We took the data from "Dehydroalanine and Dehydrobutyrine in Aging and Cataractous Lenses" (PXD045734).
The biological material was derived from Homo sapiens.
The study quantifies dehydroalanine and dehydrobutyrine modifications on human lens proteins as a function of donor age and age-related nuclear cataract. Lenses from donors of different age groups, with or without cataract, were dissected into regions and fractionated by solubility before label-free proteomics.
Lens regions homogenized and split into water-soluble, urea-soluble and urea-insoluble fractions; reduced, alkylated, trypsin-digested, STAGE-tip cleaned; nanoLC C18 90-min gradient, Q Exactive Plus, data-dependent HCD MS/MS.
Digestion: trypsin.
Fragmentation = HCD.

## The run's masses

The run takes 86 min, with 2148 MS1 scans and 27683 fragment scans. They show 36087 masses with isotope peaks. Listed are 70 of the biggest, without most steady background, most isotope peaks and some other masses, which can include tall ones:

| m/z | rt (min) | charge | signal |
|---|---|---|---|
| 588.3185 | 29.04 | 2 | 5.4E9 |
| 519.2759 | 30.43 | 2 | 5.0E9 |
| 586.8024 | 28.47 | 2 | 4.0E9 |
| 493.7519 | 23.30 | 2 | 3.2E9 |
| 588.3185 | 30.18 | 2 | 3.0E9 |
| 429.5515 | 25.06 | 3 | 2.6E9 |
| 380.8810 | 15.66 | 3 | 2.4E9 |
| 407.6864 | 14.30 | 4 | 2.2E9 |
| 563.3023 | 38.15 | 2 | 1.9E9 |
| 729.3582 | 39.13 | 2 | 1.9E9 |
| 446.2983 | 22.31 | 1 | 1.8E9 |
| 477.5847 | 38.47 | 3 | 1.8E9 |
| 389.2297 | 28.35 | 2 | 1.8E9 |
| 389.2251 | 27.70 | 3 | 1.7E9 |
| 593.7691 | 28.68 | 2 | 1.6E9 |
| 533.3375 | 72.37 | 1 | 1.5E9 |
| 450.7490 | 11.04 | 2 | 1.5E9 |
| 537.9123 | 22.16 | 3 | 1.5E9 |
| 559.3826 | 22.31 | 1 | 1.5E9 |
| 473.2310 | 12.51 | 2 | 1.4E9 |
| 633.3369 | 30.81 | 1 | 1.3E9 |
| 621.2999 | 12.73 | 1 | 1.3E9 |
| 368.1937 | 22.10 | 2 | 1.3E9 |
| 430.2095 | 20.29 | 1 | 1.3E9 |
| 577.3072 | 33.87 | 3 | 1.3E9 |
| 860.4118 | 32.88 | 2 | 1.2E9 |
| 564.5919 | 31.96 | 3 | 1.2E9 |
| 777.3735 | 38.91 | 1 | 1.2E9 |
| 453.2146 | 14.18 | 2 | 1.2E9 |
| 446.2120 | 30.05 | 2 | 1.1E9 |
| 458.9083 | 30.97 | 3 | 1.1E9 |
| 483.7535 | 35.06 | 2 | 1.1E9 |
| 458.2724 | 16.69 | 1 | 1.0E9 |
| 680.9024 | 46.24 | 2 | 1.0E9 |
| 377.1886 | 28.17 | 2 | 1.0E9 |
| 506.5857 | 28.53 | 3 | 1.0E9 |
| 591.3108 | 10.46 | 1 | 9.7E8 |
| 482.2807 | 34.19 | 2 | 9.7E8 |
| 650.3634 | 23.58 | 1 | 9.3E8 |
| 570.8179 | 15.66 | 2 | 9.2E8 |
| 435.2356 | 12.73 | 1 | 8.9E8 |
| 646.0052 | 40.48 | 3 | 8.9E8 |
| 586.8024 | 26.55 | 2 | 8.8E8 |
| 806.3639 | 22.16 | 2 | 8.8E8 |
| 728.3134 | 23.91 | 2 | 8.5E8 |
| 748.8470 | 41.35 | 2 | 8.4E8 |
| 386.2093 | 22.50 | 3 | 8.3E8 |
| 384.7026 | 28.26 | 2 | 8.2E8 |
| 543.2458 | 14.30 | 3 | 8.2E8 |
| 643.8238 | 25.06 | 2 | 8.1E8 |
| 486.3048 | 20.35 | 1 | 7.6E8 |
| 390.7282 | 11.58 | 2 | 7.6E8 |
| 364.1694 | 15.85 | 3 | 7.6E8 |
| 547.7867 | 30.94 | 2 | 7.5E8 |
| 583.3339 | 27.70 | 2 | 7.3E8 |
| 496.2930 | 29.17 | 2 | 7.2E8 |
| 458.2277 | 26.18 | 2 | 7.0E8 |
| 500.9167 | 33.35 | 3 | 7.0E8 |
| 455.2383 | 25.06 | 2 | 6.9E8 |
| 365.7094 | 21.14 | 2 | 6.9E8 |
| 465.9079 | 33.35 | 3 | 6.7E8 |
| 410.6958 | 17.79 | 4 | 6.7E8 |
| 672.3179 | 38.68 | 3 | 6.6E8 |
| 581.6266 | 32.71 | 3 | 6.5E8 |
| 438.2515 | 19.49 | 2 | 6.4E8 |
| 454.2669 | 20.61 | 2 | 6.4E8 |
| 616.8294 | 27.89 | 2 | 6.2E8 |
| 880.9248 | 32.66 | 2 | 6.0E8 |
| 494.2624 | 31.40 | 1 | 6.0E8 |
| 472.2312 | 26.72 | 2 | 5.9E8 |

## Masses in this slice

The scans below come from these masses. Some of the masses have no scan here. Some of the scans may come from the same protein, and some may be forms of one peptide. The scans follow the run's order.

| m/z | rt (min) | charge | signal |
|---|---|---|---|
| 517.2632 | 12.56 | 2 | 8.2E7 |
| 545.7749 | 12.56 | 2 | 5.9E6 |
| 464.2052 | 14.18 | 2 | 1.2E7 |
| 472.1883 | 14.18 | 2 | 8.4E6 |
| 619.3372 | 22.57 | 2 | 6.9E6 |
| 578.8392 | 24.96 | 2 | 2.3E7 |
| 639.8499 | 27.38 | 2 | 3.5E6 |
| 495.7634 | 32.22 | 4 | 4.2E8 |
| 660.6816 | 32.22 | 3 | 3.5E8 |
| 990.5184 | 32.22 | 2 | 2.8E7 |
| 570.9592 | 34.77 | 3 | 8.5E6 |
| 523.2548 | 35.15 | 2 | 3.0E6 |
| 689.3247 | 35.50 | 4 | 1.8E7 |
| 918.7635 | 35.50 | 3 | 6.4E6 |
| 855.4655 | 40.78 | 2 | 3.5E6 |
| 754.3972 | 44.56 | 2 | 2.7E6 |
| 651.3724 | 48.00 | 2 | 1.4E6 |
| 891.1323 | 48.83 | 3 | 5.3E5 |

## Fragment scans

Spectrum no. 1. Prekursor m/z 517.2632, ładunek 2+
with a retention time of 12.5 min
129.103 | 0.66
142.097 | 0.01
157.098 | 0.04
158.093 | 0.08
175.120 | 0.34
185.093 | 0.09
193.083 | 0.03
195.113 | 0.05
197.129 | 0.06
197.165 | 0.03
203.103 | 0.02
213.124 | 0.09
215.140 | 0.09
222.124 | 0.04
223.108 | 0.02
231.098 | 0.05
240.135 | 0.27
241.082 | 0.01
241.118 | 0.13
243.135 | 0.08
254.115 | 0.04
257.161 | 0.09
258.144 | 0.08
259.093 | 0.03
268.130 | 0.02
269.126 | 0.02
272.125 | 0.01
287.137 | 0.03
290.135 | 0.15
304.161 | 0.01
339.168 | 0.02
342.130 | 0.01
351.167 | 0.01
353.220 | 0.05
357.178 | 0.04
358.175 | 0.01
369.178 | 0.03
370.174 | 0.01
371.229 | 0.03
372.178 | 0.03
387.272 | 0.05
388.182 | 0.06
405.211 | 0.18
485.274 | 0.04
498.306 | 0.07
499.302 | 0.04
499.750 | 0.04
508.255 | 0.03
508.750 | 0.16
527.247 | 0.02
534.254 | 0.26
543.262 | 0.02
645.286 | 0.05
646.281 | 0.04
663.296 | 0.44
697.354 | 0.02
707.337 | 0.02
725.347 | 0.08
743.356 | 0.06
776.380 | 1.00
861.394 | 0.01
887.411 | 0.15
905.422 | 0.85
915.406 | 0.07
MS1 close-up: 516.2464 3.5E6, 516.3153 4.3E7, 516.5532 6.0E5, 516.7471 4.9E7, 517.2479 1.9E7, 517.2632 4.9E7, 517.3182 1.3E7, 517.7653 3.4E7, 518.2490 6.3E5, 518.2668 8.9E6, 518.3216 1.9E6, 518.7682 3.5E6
Peptide candidates: {"KEIEETER": "very high, 99%"}
Source protein: Filensin (BFSP1, Q12934)
Peak identities: y1-NH3 = 158.093, y1 = 175.120, internal ET-CO = 203.103, internal EI-CO = 215.140, internal ET = 231.098, b2-H2O = 240.135, internal EE-H2O = 241.082, b2-NH3 = 241.118, internal EI = 243.135, b2 = 258.144, internal EE = 259.093, y2-NH3 = 287.137, y2 = 304.161, b3-H2O = 353.220, b3 = 371.229, internal EIE = 372.178, y3-NH3 = 388.182, y3 = 405.211, p-H2O++ = 508.255, p-NH3++ = 508.750, y4 = 534.254, y5-H2O = 645.286, y5 = 663.296, y6 = 776.380, y7-H2O = 887.411, y7 = 905.422

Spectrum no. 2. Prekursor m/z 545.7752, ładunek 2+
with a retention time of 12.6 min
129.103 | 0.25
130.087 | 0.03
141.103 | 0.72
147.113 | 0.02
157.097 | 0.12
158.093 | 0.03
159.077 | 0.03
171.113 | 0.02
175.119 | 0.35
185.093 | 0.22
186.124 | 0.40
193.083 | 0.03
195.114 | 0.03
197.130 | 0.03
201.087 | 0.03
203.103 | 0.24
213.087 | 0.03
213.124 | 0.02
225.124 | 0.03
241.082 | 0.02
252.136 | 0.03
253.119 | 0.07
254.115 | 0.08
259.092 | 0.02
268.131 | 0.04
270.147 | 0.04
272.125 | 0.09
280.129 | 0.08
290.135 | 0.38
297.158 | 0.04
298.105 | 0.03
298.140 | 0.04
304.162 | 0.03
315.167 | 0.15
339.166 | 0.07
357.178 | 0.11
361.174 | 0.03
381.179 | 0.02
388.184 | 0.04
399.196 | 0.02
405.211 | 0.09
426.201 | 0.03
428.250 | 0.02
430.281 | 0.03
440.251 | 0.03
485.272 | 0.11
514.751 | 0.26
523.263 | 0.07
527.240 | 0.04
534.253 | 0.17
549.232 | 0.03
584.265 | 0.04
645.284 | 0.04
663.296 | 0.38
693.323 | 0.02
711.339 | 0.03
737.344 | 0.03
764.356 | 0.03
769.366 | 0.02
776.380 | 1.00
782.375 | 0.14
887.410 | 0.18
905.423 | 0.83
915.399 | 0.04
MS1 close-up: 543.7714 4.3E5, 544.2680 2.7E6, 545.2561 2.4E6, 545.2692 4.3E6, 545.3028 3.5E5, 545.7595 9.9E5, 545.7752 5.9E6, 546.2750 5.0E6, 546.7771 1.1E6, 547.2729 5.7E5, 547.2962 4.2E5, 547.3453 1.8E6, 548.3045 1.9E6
Compared with scan 1, the neutral mass is about 57.02 Da heavier. The peaks in common include scan 1's y1, y2, y3, y4, y5, y6 and y7. Shifted by that mass: scan 1's b2 to 315.167, b3 to 428.250.
Peptide candidates: {"[+57.0215]-KEIEETER": "moderate, 70%", "K[+57.0215]EIEETER": "very low, 20%"}
The peaks do not settle the modification site.
Source protein: Filensin (BFSP1, Q12934)
Peak identities (best match): y1-NH3 = 158.093, y1 = 175.119, b1 = 186.124, internal EE-H2O = 241.082, internal EE = 259.092, b4-H2O++ = 270.147, b2-H2O = 297.158, b2-NH3 = 298.140, y2 = 304.162, b2 = 315.167, y3-NH3 = 388.184, y3 = 405.211, b3 = 428.250, y4 = 534.253, y5-H2O = 645.284, y5 = 663.296, y6 = 776.380, y7-H2O = 887.410, y7 = 905.423

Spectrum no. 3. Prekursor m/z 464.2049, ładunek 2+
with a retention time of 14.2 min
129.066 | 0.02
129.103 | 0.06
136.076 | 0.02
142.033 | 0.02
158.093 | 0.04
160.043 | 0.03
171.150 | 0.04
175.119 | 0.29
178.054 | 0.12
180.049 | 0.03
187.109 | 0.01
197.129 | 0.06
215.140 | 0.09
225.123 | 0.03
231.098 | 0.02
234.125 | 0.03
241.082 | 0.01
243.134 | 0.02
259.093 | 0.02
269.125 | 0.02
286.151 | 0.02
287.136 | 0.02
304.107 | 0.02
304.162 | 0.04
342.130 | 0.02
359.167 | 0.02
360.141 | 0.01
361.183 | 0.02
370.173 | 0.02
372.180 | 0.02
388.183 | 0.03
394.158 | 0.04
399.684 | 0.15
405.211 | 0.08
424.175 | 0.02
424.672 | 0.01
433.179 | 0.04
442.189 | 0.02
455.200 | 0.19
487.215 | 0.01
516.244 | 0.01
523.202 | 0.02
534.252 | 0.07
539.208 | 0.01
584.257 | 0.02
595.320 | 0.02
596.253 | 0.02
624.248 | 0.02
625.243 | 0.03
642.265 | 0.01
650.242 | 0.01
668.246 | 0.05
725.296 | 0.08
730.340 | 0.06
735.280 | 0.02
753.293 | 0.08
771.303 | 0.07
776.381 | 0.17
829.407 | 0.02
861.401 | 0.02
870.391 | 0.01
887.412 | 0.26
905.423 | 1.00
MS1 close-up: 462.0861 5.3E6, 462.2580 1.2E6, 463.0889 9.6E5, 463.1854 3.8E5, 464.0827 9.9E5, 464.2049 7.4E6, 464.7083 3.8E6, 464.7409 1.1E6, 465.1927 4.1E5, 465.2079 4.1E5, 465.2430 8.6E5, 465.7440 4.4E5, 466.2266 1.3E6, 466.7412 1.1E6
Relative to scan 1, this peptide measures about 106.12 Da lighter. The peaks in common include scan 1's y1, y2, y3 and y4.
Peptide candidates: {"EIEETER with a sodium ion in place of a proton (+21.982 Da); the site is not settled": "high, 90%"}
Source protein: Filensin (BFSP1, Q12934)
Peak identities: y1-NH3 = 158.093, y1 = 175.119, a2 = 215.140, b2-H2O = 225.123, b2 = 243.134, y2-H2O = 286.151, y2-NH3 = 287.136, y2 = 304.162, internal ETE-H2O = 342.130, internal ETE = 360.141, y3-NH3 = 388.183, b3 = 394.158, y6++ = 399.684, y3 = 405.211, p-H2O++ = 455.200, y4-H2O = 516.244, b4 = 523.202, y4 = 534.252, a5 = 596.253, b5 = 624.248, y5-NH3 = 668.246, a6 = 725.296, b6-H2O = 735.280, b6 = 753.293

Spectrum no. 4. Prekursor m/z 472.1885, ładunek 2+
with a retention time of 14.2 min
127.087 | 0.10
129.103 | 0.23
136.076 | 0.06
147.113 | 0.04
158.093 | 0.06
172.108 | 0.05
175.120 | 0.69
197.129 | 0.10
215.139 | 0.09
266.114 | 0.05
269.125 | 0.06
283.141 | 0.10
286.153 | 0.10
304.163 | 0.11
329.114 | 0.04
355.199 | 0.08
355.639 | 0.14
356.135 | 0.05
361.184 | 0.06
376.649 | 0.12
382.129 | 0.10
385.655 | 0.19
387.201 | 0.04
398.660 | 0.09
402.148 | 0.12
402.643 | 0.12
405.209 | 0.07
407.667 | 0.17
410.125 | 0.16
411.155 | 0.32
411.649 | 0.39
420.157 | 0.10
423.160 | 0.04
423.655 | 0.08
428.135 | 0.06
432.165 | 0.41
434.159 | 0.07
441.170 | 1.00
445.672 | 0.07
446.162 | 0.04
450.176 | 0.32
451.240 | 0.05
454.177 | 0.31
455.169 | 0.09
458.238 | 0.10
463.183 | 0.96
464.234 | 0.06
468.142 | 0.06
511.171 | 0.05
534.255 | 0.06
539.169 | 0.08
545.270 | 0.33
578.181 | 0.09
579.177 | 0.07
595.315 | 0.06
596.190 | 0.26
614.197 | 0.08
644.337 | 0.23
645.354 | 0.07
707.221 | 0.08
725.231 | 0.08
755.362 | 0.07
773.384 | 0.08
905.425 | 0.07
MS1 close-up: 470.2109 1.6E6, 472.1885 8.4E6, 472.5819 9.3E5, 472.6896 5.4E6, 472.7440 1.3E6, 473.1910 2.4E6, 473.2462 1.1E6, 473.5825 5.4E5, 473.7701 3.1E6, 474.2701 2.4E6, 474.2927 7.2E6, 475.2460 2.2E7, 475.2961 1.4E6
Against scan 3, this peptide measures about 15.97 Da heavier. Shared peaks include that scan's y1, y2, y3 and y4. Moved by the same mass, divided by the ion's charge: scan 3's b3 to 410.125, b4 to 539.169, y6++ to 407.667.
Peptide candidates: {"EIEETER plus a calcium ion in place of two protons (+37.947 Da), site not determined": "high, 90%"}
Source protein: Filensin (BFSP1, Q12934)
Peak identities: y1-NH3 = 158.093, y1 = 175.120, a2 = 215.139, y2-H2O = 286.153, y2 = 304.163, a3 = 382.129, y3-H2O = 387.201, y6-H2O++ = 398.660, y3 = 405.209, y6++ = 407.667, b3 = 410.125, p-H2O++ = 463.183, a4 = 511.171, y4 = 534.255, b4 = 539.169

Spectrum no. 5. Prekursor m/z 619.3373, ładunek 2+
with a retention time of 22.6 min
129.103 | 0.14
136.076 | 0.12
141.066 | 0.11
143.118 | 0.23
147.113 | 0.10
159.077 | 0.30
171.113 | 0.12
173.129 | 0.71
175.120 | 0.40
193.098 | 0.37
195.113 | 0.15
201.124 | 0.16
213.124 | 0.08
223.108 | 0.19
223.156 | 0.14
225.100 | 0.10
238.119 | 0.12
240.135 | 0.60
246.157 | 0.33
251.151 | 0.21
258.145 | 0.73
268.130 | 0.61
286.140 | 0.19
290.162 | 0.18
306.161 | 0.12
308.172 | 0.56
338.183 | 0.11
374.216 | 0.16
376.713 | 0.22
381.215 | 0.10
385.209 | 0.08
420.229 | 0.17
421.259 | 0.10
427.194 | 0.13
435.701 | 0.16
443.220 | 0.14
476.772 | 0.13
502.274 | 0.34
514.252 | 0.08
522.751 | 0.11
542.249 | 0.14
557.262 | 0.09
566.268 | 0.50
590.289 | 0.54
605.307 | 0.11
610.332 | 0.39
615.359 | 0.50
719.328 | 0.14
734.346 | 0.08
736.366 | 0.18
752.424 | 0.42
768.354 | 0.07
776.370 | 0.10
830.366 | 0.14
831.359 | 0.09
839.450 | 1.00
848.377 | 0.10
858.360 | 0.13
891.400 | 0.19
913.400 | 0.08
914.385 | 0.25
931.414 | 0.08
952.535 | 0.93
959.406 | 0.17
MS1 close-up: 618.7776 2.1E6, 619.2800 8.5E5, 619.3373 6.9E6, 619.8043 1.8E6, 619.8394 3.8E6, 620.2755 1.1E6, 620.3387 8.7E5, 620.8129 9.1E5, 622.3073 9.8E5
Peptide candidates: {"E[+57.0215]VLSHLQAQR": "very low, 35%", "[+57.0215]-EVLSHLQAQR": "very low, 10%"}
The peaks do not settle the modification site.
Source protein: Filensin (BFSP1, Q12934), if the peptide is right
Peak identities (best match): a1 = 159.077, internal LS-CO = 173.129, y1 = 175.120, internal LS = 201.124, internal HL-CO = 223.156, internal SH = 225.100, internal HL = 251.151, a2 = 258.145, b2-H2O = 268.130, b2 = 286.140, internal LSH = 338.183, y3 = 374.216, y6++ = 376.713, b3-H2O = 381.215, y7++ = 420.229, y8++ = 476.772, y4 = 502.274, b5-H2O = 605.307, p-H2O++ = 610.332, y5 = 615.359, y6 = 752.424, y7 = 839.450, y8 = 952.535

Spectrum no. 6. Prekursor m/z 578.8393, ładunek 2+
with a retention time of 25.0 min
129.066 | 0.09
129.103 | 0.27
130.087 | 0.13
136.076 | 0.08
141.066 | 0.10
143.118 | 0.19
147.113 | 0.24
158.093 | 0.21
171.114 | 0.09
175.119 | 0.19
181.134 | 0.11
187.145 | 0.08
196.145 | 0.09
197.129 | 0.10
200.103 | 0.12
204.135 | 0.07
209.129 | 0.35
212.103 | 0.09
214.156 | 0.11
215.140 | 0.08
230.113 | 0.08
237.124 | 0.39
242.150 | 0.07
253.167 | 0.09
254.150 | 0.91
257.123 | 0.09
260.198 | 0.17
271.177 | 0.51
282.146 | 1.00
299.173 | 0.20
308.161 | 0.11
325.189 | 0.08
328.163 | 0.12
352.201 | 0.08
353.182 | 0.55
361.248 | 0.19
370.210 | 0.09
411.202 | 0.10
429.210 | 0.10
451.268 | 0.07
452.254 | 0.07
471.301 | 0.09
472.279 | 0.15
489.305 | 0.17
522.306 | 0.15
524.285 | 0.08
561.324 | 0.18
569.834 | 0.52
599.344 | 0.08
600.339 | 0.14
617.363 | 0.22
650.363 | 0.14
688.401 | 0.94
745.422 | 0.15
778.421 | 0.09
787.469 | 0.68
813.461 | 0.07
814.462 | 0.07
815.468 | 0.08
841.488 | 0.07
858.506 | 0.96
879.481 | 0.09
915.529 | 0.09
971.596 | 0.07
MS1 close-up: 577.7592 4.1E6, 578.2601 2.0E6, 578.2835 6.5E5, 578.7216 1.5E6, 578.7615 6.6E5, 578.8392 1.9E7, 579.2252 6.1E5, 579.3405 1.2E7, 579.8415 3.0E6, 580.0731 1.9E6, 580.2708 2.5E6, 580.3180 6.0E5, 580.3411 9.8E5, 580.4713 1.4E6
Peptide candidates: {"[+57.0215]-QLAVAQQTLK": "very low, 30%"}
Source protein: Filensin (BFSP1, Q12934), if the peptide is right
Peak identities: y1-H2O = 129.103, y1-NH3 = 130.087, internal AV-CO = 143.118, y1 = 147.113, a1 = 158.093, internal AV = 171.114, internal TL-CO = 187.145, internal TL-H2O = 197.129, internal AQ = 200.103, internal QT-H2O = 212.103, internal TL = 215.140, internal QT = 230.113, internal AVA = 242.150, y2 = 260.198, a2 = 271.177, b2-NH3 = 282.146, b2 = 299.173, internal AQQ = 328.163, b3-H2O = 352.201, b3-NH3 = 353.182, y3 = 361.248, b3 = 370.210, internal AQQT = 429.210, b4-H2O = 451.268, b4-NH3 = 452.254, y4-NH3 = 472.279, y4 = 489.305, b5-H2O = 522.306, p-H2O++ = 569.834, y5-NH3 = 600.339, y5 = 617.363, b6-H2O = 650.363, y6 = 688.401, b7-H2O = 778.421, y7 = 787.469, y8-NH3 = 841.488, y8 = 858.506, y9 = 971.596

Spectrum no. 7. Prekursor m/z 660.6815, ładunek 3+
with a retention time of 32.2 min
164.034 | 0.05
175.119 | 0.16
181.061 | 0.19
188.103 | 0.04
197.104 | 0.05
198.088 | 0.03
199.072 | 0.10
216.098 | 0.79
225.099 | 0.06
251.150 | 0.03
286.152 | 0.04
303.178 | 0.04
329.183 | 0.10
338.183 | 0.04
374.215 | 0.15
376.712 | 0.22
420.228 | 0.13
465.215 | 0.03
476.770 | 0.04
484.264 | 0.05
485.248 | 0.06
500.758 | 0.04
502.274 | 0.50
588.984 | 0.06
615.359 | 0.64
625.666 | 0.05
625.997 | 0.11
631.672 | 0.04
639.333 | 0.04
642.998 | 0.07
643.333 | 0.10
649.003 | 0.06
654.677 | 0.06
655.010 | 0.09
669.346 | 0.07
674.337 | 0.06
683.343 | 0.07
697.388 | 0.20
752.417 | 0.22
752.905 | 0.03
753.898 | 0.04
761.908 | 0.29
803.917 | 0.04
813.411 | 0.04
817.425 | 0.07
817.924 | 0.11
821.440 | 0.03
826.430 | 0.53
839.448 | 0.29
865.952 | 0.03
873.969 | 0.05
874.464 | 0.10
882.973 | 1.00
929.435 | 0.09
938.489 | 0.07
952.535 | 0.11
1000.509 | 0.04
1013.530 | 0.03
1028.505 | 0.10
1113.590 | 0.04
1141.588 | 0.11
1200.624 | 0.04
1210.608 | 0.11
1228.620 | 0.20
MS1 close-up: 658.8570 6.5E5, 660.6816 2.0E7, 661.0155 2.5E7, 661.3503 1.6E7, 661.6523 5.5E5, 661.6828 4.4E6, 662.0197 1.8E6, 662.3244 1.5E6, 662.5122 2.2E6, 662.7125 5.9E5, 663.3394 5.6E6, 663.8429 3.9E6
Peptide candidates: {"SQLEEGREVLSHLQAQR": "very high, 99%"}
Source protein: Filensin (BFSP1, Q12934)
Peak identities: y1 = 175.119, a2 = 188.103, internal SH-CO = 197.104, b2-H2O = 198.088, b2-NH3 = 199.072, b2 = 216.098, internal SH = 225.099, internal HL = 251.150, y2-NH3 = 286.152, y2 = 303.178, b3 = 329.183, internal LSH = 338.183, y3 = 374.215, y6++ = 376.712, y7++ = 420.228, y8++ = 476.770, y4-H2O = 484.264, y4-NH3 = 485.248, y4 = 502.274, y15+++ = 588.984, y5 = 615.359, y16+++ = 631.672, p-H2O+++ = 654.677, p-NH3+++ = 655.010, b12-H2O++ = 674.337, b12++ = 683.343, y12++ = 697.388, y6 = 752.417, y13-H2O++ = 752.905, y13++ = 761.908, b14++ = 803.917, y14-H2O++ = 817.425, y14-NH3++ = 817.924, y7-H2O = 821.440, y14++ = 826.430, y7 = 839.448, y15-H2O++ = 873.969, y15-NH3++ = 874.464, y15++ = 882.973, b8 = 929.435, y16-NH3++ = 938.489, y8 = 952.535, a9 = 1000.509, b9 = 1028.505, a10 = 1113.590, b10 = 1141.588, a11 = 1200.624, b11-H2O = 1210.608, b11 = 1228.620

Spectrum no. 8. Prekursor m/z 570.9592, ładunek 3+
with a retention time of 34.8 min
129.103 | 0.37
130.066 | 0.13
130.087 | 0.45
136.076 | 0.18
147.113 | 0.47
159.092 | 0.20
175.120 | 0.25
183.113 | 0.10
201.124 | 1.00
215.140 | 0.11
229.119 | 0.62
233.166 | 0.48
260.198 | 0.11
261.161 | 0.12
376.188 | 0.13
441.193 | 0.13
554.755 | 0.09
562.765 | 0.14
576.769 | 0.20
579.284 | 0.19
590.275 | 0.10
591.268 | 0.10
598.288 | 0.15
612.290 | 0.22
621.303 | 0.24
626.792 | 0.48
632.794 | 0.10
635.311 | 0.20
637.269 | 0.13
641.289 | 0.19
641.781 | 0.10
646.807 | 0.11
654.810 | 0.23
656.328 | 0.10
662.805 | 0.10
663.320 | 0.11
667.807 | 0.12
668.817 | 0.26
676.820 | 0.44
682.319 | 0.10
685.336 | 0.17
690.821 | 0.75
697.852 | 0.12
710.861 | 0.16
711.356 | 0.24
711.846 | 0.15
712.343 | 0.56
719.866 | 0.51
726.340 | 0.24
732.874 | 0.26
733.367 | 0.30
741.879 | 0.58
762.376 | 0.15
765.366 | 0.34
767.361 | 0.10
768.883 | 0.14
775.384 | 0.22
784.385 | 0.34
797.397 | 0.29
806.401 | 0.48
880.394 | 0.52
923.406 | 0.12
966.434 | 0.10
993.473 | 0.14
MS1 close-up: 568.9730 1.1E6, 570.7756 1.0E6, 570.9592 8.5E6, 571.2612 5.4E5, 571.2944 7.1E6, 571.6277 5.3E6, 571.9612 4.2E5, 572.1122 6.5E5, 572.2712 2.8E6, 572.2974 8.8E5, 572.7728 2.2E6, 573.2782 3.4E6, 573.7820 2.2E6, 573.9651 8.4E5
Peptide candidates: {"VELQAQTTTLEQAIK and a calcium ion in place of two protons (+37.947 Da), position not fixed by the fragments": "low, 40%"}
Source protein: Filensin (BFSP1, Q12934), if the peptide is right
Peak identities: y1-H2O = 129.103, y1-NH3 = 130.087, y1 = 147.113, a2 = 201.124, b2 = 229.119, y2 = 260.198, y11++ = 621.303, y12-NH3++ = 676.820, y12++ = 685.336, y13-H2O++ = 732.874, y13-NH3++ = 733.367, y13++ = 741.879, y14-H2O++ = 797.397, y14++ = 806.401

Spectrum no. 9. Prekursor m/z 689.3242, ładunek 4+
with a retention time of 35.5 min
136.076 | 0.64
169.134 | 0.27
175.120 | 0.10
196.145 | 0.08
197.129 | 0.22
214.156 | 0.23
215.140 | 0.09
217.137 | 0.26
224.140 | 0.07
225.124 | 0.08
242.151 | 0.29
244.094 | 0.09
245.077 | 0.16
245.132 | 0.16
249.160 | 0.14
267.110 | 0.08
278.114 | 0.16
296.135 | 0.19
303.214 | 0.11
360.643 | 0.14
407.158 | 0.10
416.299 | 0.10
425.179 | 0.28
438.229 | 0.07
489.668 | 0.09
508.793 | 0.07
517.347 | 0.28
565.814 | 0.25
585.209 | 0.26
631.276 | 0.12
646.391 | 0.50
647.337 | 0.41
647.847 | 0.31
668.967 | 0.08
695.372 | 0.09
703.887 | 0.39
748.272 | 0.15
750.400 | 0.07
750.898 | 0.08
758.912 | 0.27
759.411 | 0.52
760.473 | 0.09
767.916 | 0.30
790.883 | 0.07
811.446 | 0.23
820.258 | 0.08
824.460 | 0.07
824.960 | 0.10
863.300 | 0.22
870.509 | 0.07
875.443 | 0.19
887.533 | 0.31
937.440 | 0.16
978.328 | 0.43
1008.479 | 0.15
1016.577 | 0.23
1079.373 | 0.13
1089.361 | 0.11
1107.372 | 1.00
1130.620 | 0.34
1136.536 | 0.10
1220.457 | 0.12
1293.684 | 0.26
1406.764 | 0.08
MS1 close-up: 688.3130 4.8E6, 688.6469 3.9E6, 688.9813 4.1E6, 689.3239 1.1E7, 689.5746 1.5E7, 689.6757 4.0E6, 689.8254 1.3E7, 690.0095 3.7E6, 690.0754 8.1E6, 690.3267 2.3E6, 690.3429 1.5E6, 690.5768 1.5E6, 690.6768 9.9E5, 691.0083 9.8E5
Peptide candidates: {"SAHEC[+57.0215]YDDEIQLYNEQIETLRK": "very high, 99%"}
Source protein: Filensin (BFSP1, Q12934)
Peak identities: immonium Y = 136.076, internal TL-H2O = 197.129, internal IQ-CO = 214.156, internal TL = 215.140, internal IQ = 242.151, internal NE = 244.094, internal DE = 245.077, internal HE = 267.110, internal YN = 278.114, b3 = 296.135, y2 = 303.214, internal YNE = 407.158, y3 = 416.299, b4 = 425.179, b8++ = 489.668, y8++ = 508.793, y4 = 517.347, y9++ = 565.814, b5 = 585.209, y5 = 646.391, y11-NH3++ = 695.372, y11++ = 703.887, b6 = 748.272, y12-H2O++ = 758.912, y12-NH3++ = 759.411, y12++ = 767.916, y13++ = 824.460, y13++ 13C = 824.960, b7 = 863.300, y7-NH3 = 870.509, y7 = 887.533, b8 = 978.328, y8 = 1016.577, a9 = 1079.373, b9-H2O = 1089.361, b9 = 1107.372, y9 = 1130.620, b10 = 1220.457, y10 = 1293.684, y11 = 1406.764

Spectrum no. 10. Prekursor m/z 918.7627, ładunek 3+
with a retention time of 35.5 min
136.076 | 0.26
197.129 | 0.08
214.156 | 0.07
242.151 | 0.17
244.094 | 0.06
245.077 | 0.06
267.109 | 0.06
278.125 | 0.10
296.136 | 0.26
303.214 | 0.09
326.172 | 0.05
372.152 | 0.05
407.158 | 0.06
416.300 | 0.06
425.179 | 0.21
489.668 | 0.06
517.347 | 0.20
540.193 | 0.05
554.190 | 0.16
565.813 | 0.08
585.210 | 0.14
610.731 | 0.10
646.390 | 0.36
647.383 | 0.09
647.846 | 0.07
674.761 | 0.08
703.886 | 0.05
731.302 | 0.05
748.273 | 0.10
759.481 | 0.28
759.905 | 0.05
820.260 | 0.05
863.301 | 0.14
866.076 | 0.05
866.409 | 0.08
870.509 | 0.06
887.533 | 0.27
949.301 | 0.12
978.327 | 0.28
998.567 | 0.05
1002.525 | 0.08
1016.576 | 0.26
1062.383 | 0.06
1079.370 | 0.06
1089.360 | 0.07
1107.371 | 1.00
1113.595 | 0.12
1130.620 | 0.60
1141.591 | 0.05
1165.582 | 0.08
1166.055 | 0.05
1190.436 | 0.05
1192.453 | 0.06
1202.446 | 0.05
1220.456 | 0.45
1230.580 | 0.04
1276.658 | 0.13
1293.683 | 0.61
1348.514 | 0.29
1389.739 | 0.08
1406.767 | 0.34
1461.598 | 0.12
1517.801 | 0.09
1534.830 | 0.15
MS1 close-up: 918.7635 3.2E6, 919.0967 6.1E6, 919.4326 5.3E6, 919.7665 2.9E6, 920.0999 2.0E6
Same neutral mass as scan 9, at another charge and at about the same time. Recurring here: scan 9's y5, y7, y8, y9, y9++, y10, y11 and y11++.
Peptide candidates: {"SAHEC[+57.0215]YDDEIQLYNEQIETLRK": "very high, 99%"}
Source protein: Filensin (BFSP1, Q12934)
Peak identities: immonium Y = 136.076, internal IQ-CO = 214.156, internal IQ = 242.151, internal NE = 244.094, internal DE = 245.077, internal HE = 267.109, b3-H2O = 278.125, b3 = 296.136, y2 = 303.214, internal NEQ = 372.152, internal YNE = 407.158, y3 = 416.300, b4 = 425.179, b8++ = 489.668, y4 = 517.347, b9++ = 554.190, y9++ = 565.813, b5 = 585.210, b10++ = 610.731, y5 = 646.390, b11++ = 674.761, y11++ = 703.886, b12++ = 731.302, b6 = 748.273, y6 = 759.481, b7 = 863.301, y20+++ = 866.076, y20+++ 13C = 866.409, y7-NH3 = 870.509, y7 = 887.533, b8 = 978.327, y8-H2O = 998.567, y8 = 1016.576, a9 = 1079.370, b9-H2O = 1089.360, b9 = 1107.371, y9-NH3 = 1113.595, y9 = 1130.620, a10 = 1192.453, b10-H2O = 1202.446, b10 = 1220.456, y10-NH3 = 1276.658, y10 = 1293.683, b11 = 1348.514, y11-NH3 = 1389.739, y11 = 1406.767, b12 = 1461.598, y12-NH3 = 1517.801, y12 = 1534.830

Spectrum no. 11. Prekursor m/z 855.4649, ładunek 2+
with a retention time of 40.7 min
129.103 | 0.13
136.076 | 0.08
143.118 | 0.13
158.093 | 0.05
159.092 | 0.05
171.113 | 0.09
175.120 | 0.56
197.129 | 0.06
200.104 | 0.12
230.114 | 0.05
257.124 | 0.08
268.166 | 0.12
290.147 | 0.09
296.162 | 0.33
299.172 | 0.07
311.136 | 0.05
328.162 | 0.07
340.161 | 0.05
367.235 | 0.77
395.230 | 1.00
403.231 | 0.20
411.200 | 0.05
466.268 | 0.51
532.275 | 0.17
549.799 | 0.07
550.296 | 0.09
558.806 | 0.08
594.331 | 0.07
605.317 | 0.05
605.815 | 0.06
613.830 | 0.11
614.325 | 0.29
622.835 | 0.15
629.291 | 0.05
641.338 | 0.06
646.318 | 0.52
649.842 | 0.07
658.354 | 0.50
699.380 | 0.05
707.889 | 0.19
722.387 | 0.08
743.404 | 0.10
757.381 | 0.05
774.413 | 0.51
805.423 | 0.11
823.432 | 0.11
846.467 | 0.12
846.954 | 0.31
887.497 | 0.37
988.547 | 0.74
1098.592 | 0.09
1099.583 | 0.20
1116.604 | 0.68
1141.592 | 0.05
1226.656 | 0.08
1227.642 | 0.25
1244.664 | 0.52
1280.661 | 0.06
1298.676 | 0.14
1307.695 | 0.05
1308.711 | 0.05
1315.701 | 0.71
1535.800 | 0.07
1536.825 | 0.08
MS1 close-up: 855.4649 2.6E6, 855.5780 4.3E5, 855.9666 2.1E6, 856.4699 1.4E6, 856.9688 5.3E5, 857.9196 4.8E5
Peptide candidates: {"[-17.0265]-QLAVAQQTLKNELDR": "very high, 99%"}
Source protein: Filensin (BFSP1, Q12934)
Peak identities: internal AV-CO = 143.118, y1-NH3 = 158.093, internal AV = 171.113, y1 = 175.120, a2 = 197.129, internal AQ = 200.104, internal QT = 230.114, internal QQ = 257.124, a3 = 268.166, y2 = 290.147, b3 = 296.162, internal VAQ = 299.172, internal AQQ = 328.162, a4 = 367.235, b4 = 395.230, y3 = 403.231, b5 = 466.268, y4 = 532.275, y9-H2O++ = 549.799, y9-NH3++ = 550.296, y9++ = 558.806, b6 = 594.331, y10-H2O++ = 613.830, y10-NH3++ = 614.325, y10++ = 622.835, y5-NH3 = 629.291, y5 = 646.318, y11-NH3++ = 649.842, y11++ = 658.354, y12-NH3++ = 699.380, y12++ = 707.889, b7 = 722.387, y13++ = 743.404, y6-NH3 = 757.381, y6 = 774.413, b8-H2O = 805.423, b8 = 823.432, p-H2O++ = 846.467, p-NH3++ = 846.954, y7 = 887.497, y8 = 988.547, y9-H2O = 1098.592, y9-NH3 = 1099.583, y9 = 1116.604, y10-H2O = 1226.656, y10-NH3 = 1227.642, y10 = 1244.664, y11-NH3 = 1298.676, b12 = 1307.695, y11 = 1315.701, b14 = 1535.800

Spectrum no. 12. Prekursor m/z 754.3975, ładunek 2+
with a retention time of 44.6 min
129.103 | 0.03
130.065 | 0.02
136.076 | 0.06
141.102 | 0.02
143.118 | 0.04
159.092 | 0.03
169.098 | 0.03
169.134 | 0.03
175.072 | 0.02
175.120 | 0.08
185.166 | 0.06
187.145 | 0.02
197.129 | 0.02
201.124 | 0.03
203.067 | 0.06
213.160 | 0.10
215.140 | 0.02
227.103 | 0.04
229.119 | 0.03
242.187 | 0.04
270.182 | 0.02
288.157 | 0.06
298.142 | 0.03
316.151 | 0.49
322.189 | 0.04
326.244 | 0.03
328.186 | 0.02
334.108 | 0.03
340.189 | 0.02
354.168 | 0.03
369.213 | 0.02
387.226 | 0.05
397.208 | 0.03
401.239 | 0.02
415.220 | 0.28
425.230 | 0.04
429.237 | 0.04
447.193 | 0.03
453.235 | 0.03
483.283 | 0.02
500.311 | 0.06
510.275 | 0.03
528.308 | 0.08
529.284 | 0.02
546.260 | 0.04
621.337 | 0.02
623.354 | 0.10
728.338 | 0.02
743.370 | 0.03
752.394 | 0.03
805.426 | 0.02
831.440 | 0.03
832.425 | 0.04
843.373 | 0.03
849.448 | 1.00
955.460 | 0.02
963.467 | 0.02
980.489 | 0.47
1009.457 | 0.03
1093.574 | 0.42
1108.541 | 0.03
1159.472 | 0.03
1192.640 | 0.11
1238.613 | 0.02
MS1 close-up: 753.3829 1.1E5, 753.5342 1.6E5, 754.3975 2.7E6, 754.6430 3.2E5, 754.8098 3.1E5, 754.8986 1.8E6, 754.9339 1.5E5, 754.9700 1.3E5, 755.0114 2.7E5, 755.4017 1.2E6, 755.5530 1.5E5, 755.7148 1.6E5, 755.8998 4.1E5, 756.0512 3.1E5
Peptide candidates: {"SDIVLMPELSTFR": "very high, 99%"}
Source protein: Lengsin (LGSN, Q5TDP6)
Peak identities: a2 = 175.072, y1 = 175.120, internal IV-CO = 185.166, internal LS = 201.124, b2 = 203.067, internal IV = 213.160, internal PE = 227.103, internal DI = 229.119, a3 = 288.157, b3-H2O = 298.142, b3 = 316.151, y2 = 322.189, internal IVL = 326.244, internal DIV = 328.186, internal PEL = 340.189, a4 = 387.226, b4-H2O = 397.208, b4 = 415.220, y7++ = 425.230, a5 = 500.311, b5 = 528.308, y5 = 623.354, y6 = 752.394, y7-H2O = 831.440, y7-NH3 = 832.425, y7 = 849.448, y8-NH3 = 963.467, y8 = 980.489, y9 = 1093.574, y10 = 1192.640

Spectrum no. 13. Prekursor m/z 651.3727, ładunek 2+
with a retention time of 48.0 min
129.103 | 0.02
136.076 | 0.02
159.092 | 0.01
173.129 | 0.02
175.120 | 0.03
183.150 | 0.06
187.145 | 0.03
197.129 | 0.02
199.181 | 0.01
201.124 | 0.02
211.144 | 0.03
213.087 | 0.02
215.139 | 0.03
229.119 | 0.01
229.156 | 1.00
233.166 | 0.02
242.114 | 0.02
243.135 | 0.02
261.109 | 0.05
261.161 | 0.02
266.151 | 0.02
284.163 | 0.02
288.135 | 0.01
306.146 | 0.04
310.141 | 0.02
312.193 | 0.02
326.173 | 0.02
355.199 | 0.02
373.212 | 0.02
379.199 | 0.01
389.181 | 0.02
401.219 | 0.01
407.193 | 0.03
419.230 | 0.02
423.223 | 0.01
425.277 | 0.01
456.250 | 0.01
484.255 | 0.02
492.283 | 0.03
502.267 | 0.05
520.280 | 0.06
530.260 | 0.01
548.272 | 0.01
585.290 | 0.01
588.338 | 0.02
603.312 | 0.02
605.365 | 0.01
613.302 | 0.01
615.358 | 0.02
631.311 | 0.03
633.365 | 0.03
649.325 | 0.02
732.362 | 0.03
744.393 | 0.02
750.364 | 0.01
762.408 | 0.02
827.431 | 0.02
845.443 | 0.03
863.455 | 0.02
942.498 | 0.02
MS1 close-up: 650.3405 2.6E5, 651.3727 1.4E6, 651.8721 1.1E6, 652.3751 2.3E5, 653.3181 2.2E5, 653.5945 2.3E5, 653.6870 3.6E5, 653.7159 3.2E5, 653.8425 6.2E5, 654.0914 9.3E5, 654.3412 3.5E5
Peptide candidates: {"LTSAFIETPIPL": "very high, 99%"}
Source protein: Filensin (BFSP1, Q12934)
Peak identities: a2 = 187.145, b2-H2O = 197.129, y2-H2O = 211.144, b2 = 215.139, y2 = 229.156, internal FI-CO = 233.166, internal IE = 243.135, internal FI = 261.161, b3-H2O = 284.163, internal SAF-H2O = 288.135, internal SAF = 306.146, internal TPI = 312.193, b4-H2O = 355.199, b4 = 373.212, internal TSAF = 407.193, internal SAFI = 419.230, a5 = 492.283, b5-H2O = 502.267, b5 = 520.280, b6-H2O = 615.358, b6 = 633.365, b7-H2O = 744.393, b7 = 762.408, b8-H2O = 845.443, b8 = 863.455, b9-H2O = 942.498

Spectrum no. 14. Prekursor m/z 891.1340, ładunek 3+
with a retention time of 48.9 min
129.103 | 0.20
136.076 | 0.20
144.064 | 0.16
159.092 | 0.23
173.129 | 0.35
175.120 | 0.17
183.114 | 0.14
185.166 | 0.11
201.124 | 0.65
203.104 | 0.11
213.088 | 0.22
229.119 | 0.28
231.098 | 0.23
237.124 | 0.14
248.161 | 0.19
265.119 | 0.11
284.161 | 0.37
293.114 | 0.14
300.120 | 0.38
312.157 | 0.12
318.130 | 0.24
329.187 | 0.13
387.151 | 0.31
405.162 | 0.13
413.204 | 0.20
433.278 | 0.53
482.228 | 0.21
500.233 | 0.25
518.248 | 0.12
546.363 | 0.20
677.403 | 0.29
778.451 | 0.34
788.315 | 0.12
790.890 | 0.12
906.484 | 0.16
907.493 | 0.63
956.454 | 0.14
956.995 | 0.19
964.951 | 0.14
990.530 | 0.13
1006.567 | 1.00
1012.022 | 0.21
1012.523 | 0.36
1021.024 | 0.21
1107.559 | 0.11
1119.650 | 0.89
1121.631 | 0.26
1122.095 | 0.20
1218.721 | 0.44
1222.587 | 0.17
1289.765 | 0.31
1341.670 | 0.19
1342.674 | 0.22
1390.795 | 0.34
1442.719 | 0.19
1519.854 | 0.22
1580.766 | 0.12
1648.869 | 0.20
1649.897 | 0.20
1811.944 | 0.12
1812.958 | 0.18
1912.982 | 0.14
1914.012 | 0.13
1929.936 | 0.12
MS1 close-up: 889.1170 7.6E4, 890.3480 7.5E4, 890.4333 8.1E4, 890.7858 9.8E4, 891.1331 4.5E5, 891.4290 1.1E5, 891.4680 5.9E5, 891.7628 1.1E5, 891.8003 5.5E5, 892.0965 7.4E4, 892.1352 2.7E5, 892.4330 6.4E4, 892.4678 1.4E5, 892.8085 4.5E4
Peptide candidates: {"ISTESIQTYEETAVIVETMIGKTK": "very high, 99%"}
Source protein: Filensin (BFSP1, Q12934)
Peak identities: y1-H2O = 129.103, immonium Y = 136.076, a2 = 173.129, b2-H2O = 183.114, b2 = 201.124, internal TE-CO = 203.104, internal TE-H2O = 213.088, internal VE = 229.119, internal TE = 231.098, internal TY-CO = 237.124, y2 = 248.161, internal TY = 265.119, b3-H2O = 284.161, internal YE = 293.114, internal STE-H2O = 300.120, internal STE = 318.130, internal STES = 405.162, b4-H2O = 413.204, y4 = 433.278, b5-H2O = 500.233, b5 = 518.248, y5 = 546.363, y6 = 677.403, y7 = 778.451, y16++ = 906.484, y8 = 907.493, y17++ = 956.995, y9 = 1006.567, y18-H2O++ = 1012.022, y18-NH3++ = 1012.523, y18++ = 1021.024, y10 = 1119.650, y11 = 1218.721, y12 = 1289.765, y13 = 1390.795, y14 = 1519.854, y15 = 1648.869, y16 = 1811.944, y16 13C = 1812.958, y17 = 1912.982

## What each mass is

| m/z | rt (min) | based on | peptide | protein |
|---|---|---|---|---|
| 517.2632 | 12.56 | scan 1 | KEIEETER | BFSP1 |
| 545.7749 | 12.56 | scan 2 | [+57.0215]-KEIEETER (site uncertain) | BFSP1 |
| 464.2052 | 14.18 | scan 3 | EIEETER + a sodium ion in place of a proton (+21.982 Da) (site open) | BFSP1 |
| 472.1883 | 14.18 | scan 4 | EIEETER and a calcium ion in place of two protons (+37.947 Da), position not fixed by the fragments | BFSP1 |
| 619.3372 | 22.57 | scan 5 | E[+57.0215]VLSHLQAQR (only a guess) | BFSP1, if the peptide is right |
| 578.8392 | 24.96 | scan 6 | [+57.0215]-QLAVAQQTLK (only a guess) | BFSP1, if the peptide is right |
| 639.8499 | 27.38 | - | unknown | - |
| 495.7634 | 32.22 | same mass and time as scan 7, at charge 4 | SQLEEGREVLSHLQAQR | BFSP1 |
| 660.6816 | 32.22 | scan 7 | SQLEEGREVLSHLQAQR | BFSP1 |
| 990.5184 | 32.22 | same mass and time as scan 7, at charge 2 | SQLEEGREVLSHLQAQR | BFSP1 |
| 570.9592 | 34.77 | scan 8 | VELQAQTTTLEQAIK + a calcium ion in place of two protons (+37.947 Da) (site open) (only a guess) | BFSP1, if the peptide is right |
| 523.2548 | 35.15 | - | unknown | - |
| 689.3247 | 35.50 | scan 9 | SAHEC[+57.0215]YDDEIQLYNEQIETLRK | BFSP1 |
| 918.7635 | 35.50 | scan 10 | SAHEC[+57.0215]YDDEIQLYNEQIETLRK | BFSP1 |
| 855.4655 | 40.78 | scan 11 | [-17.0265]-QLAVAQQTLKNELDR | BFSP1 |
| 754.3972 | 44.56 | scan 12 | SDIVLMPELSTFR | LGSN |
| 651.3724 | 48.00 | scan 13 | LTSAFIETPIPL | BFSP1 |
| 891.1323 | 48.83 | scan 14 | ISTESIQTYEETAVIVETMIGKTK | BFSP1 |

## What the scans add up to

- Scans 1, 2, 3, 4, 7, 9, 10, 11, 13 and 14: 7 peptides of Filensin (BFSP1, Q12934). These scans cover residues 223-239, 255-283, 294-308, 320-331 and 631-654 of its 665 residues. Scans 5, 6 and 8 may belong here too.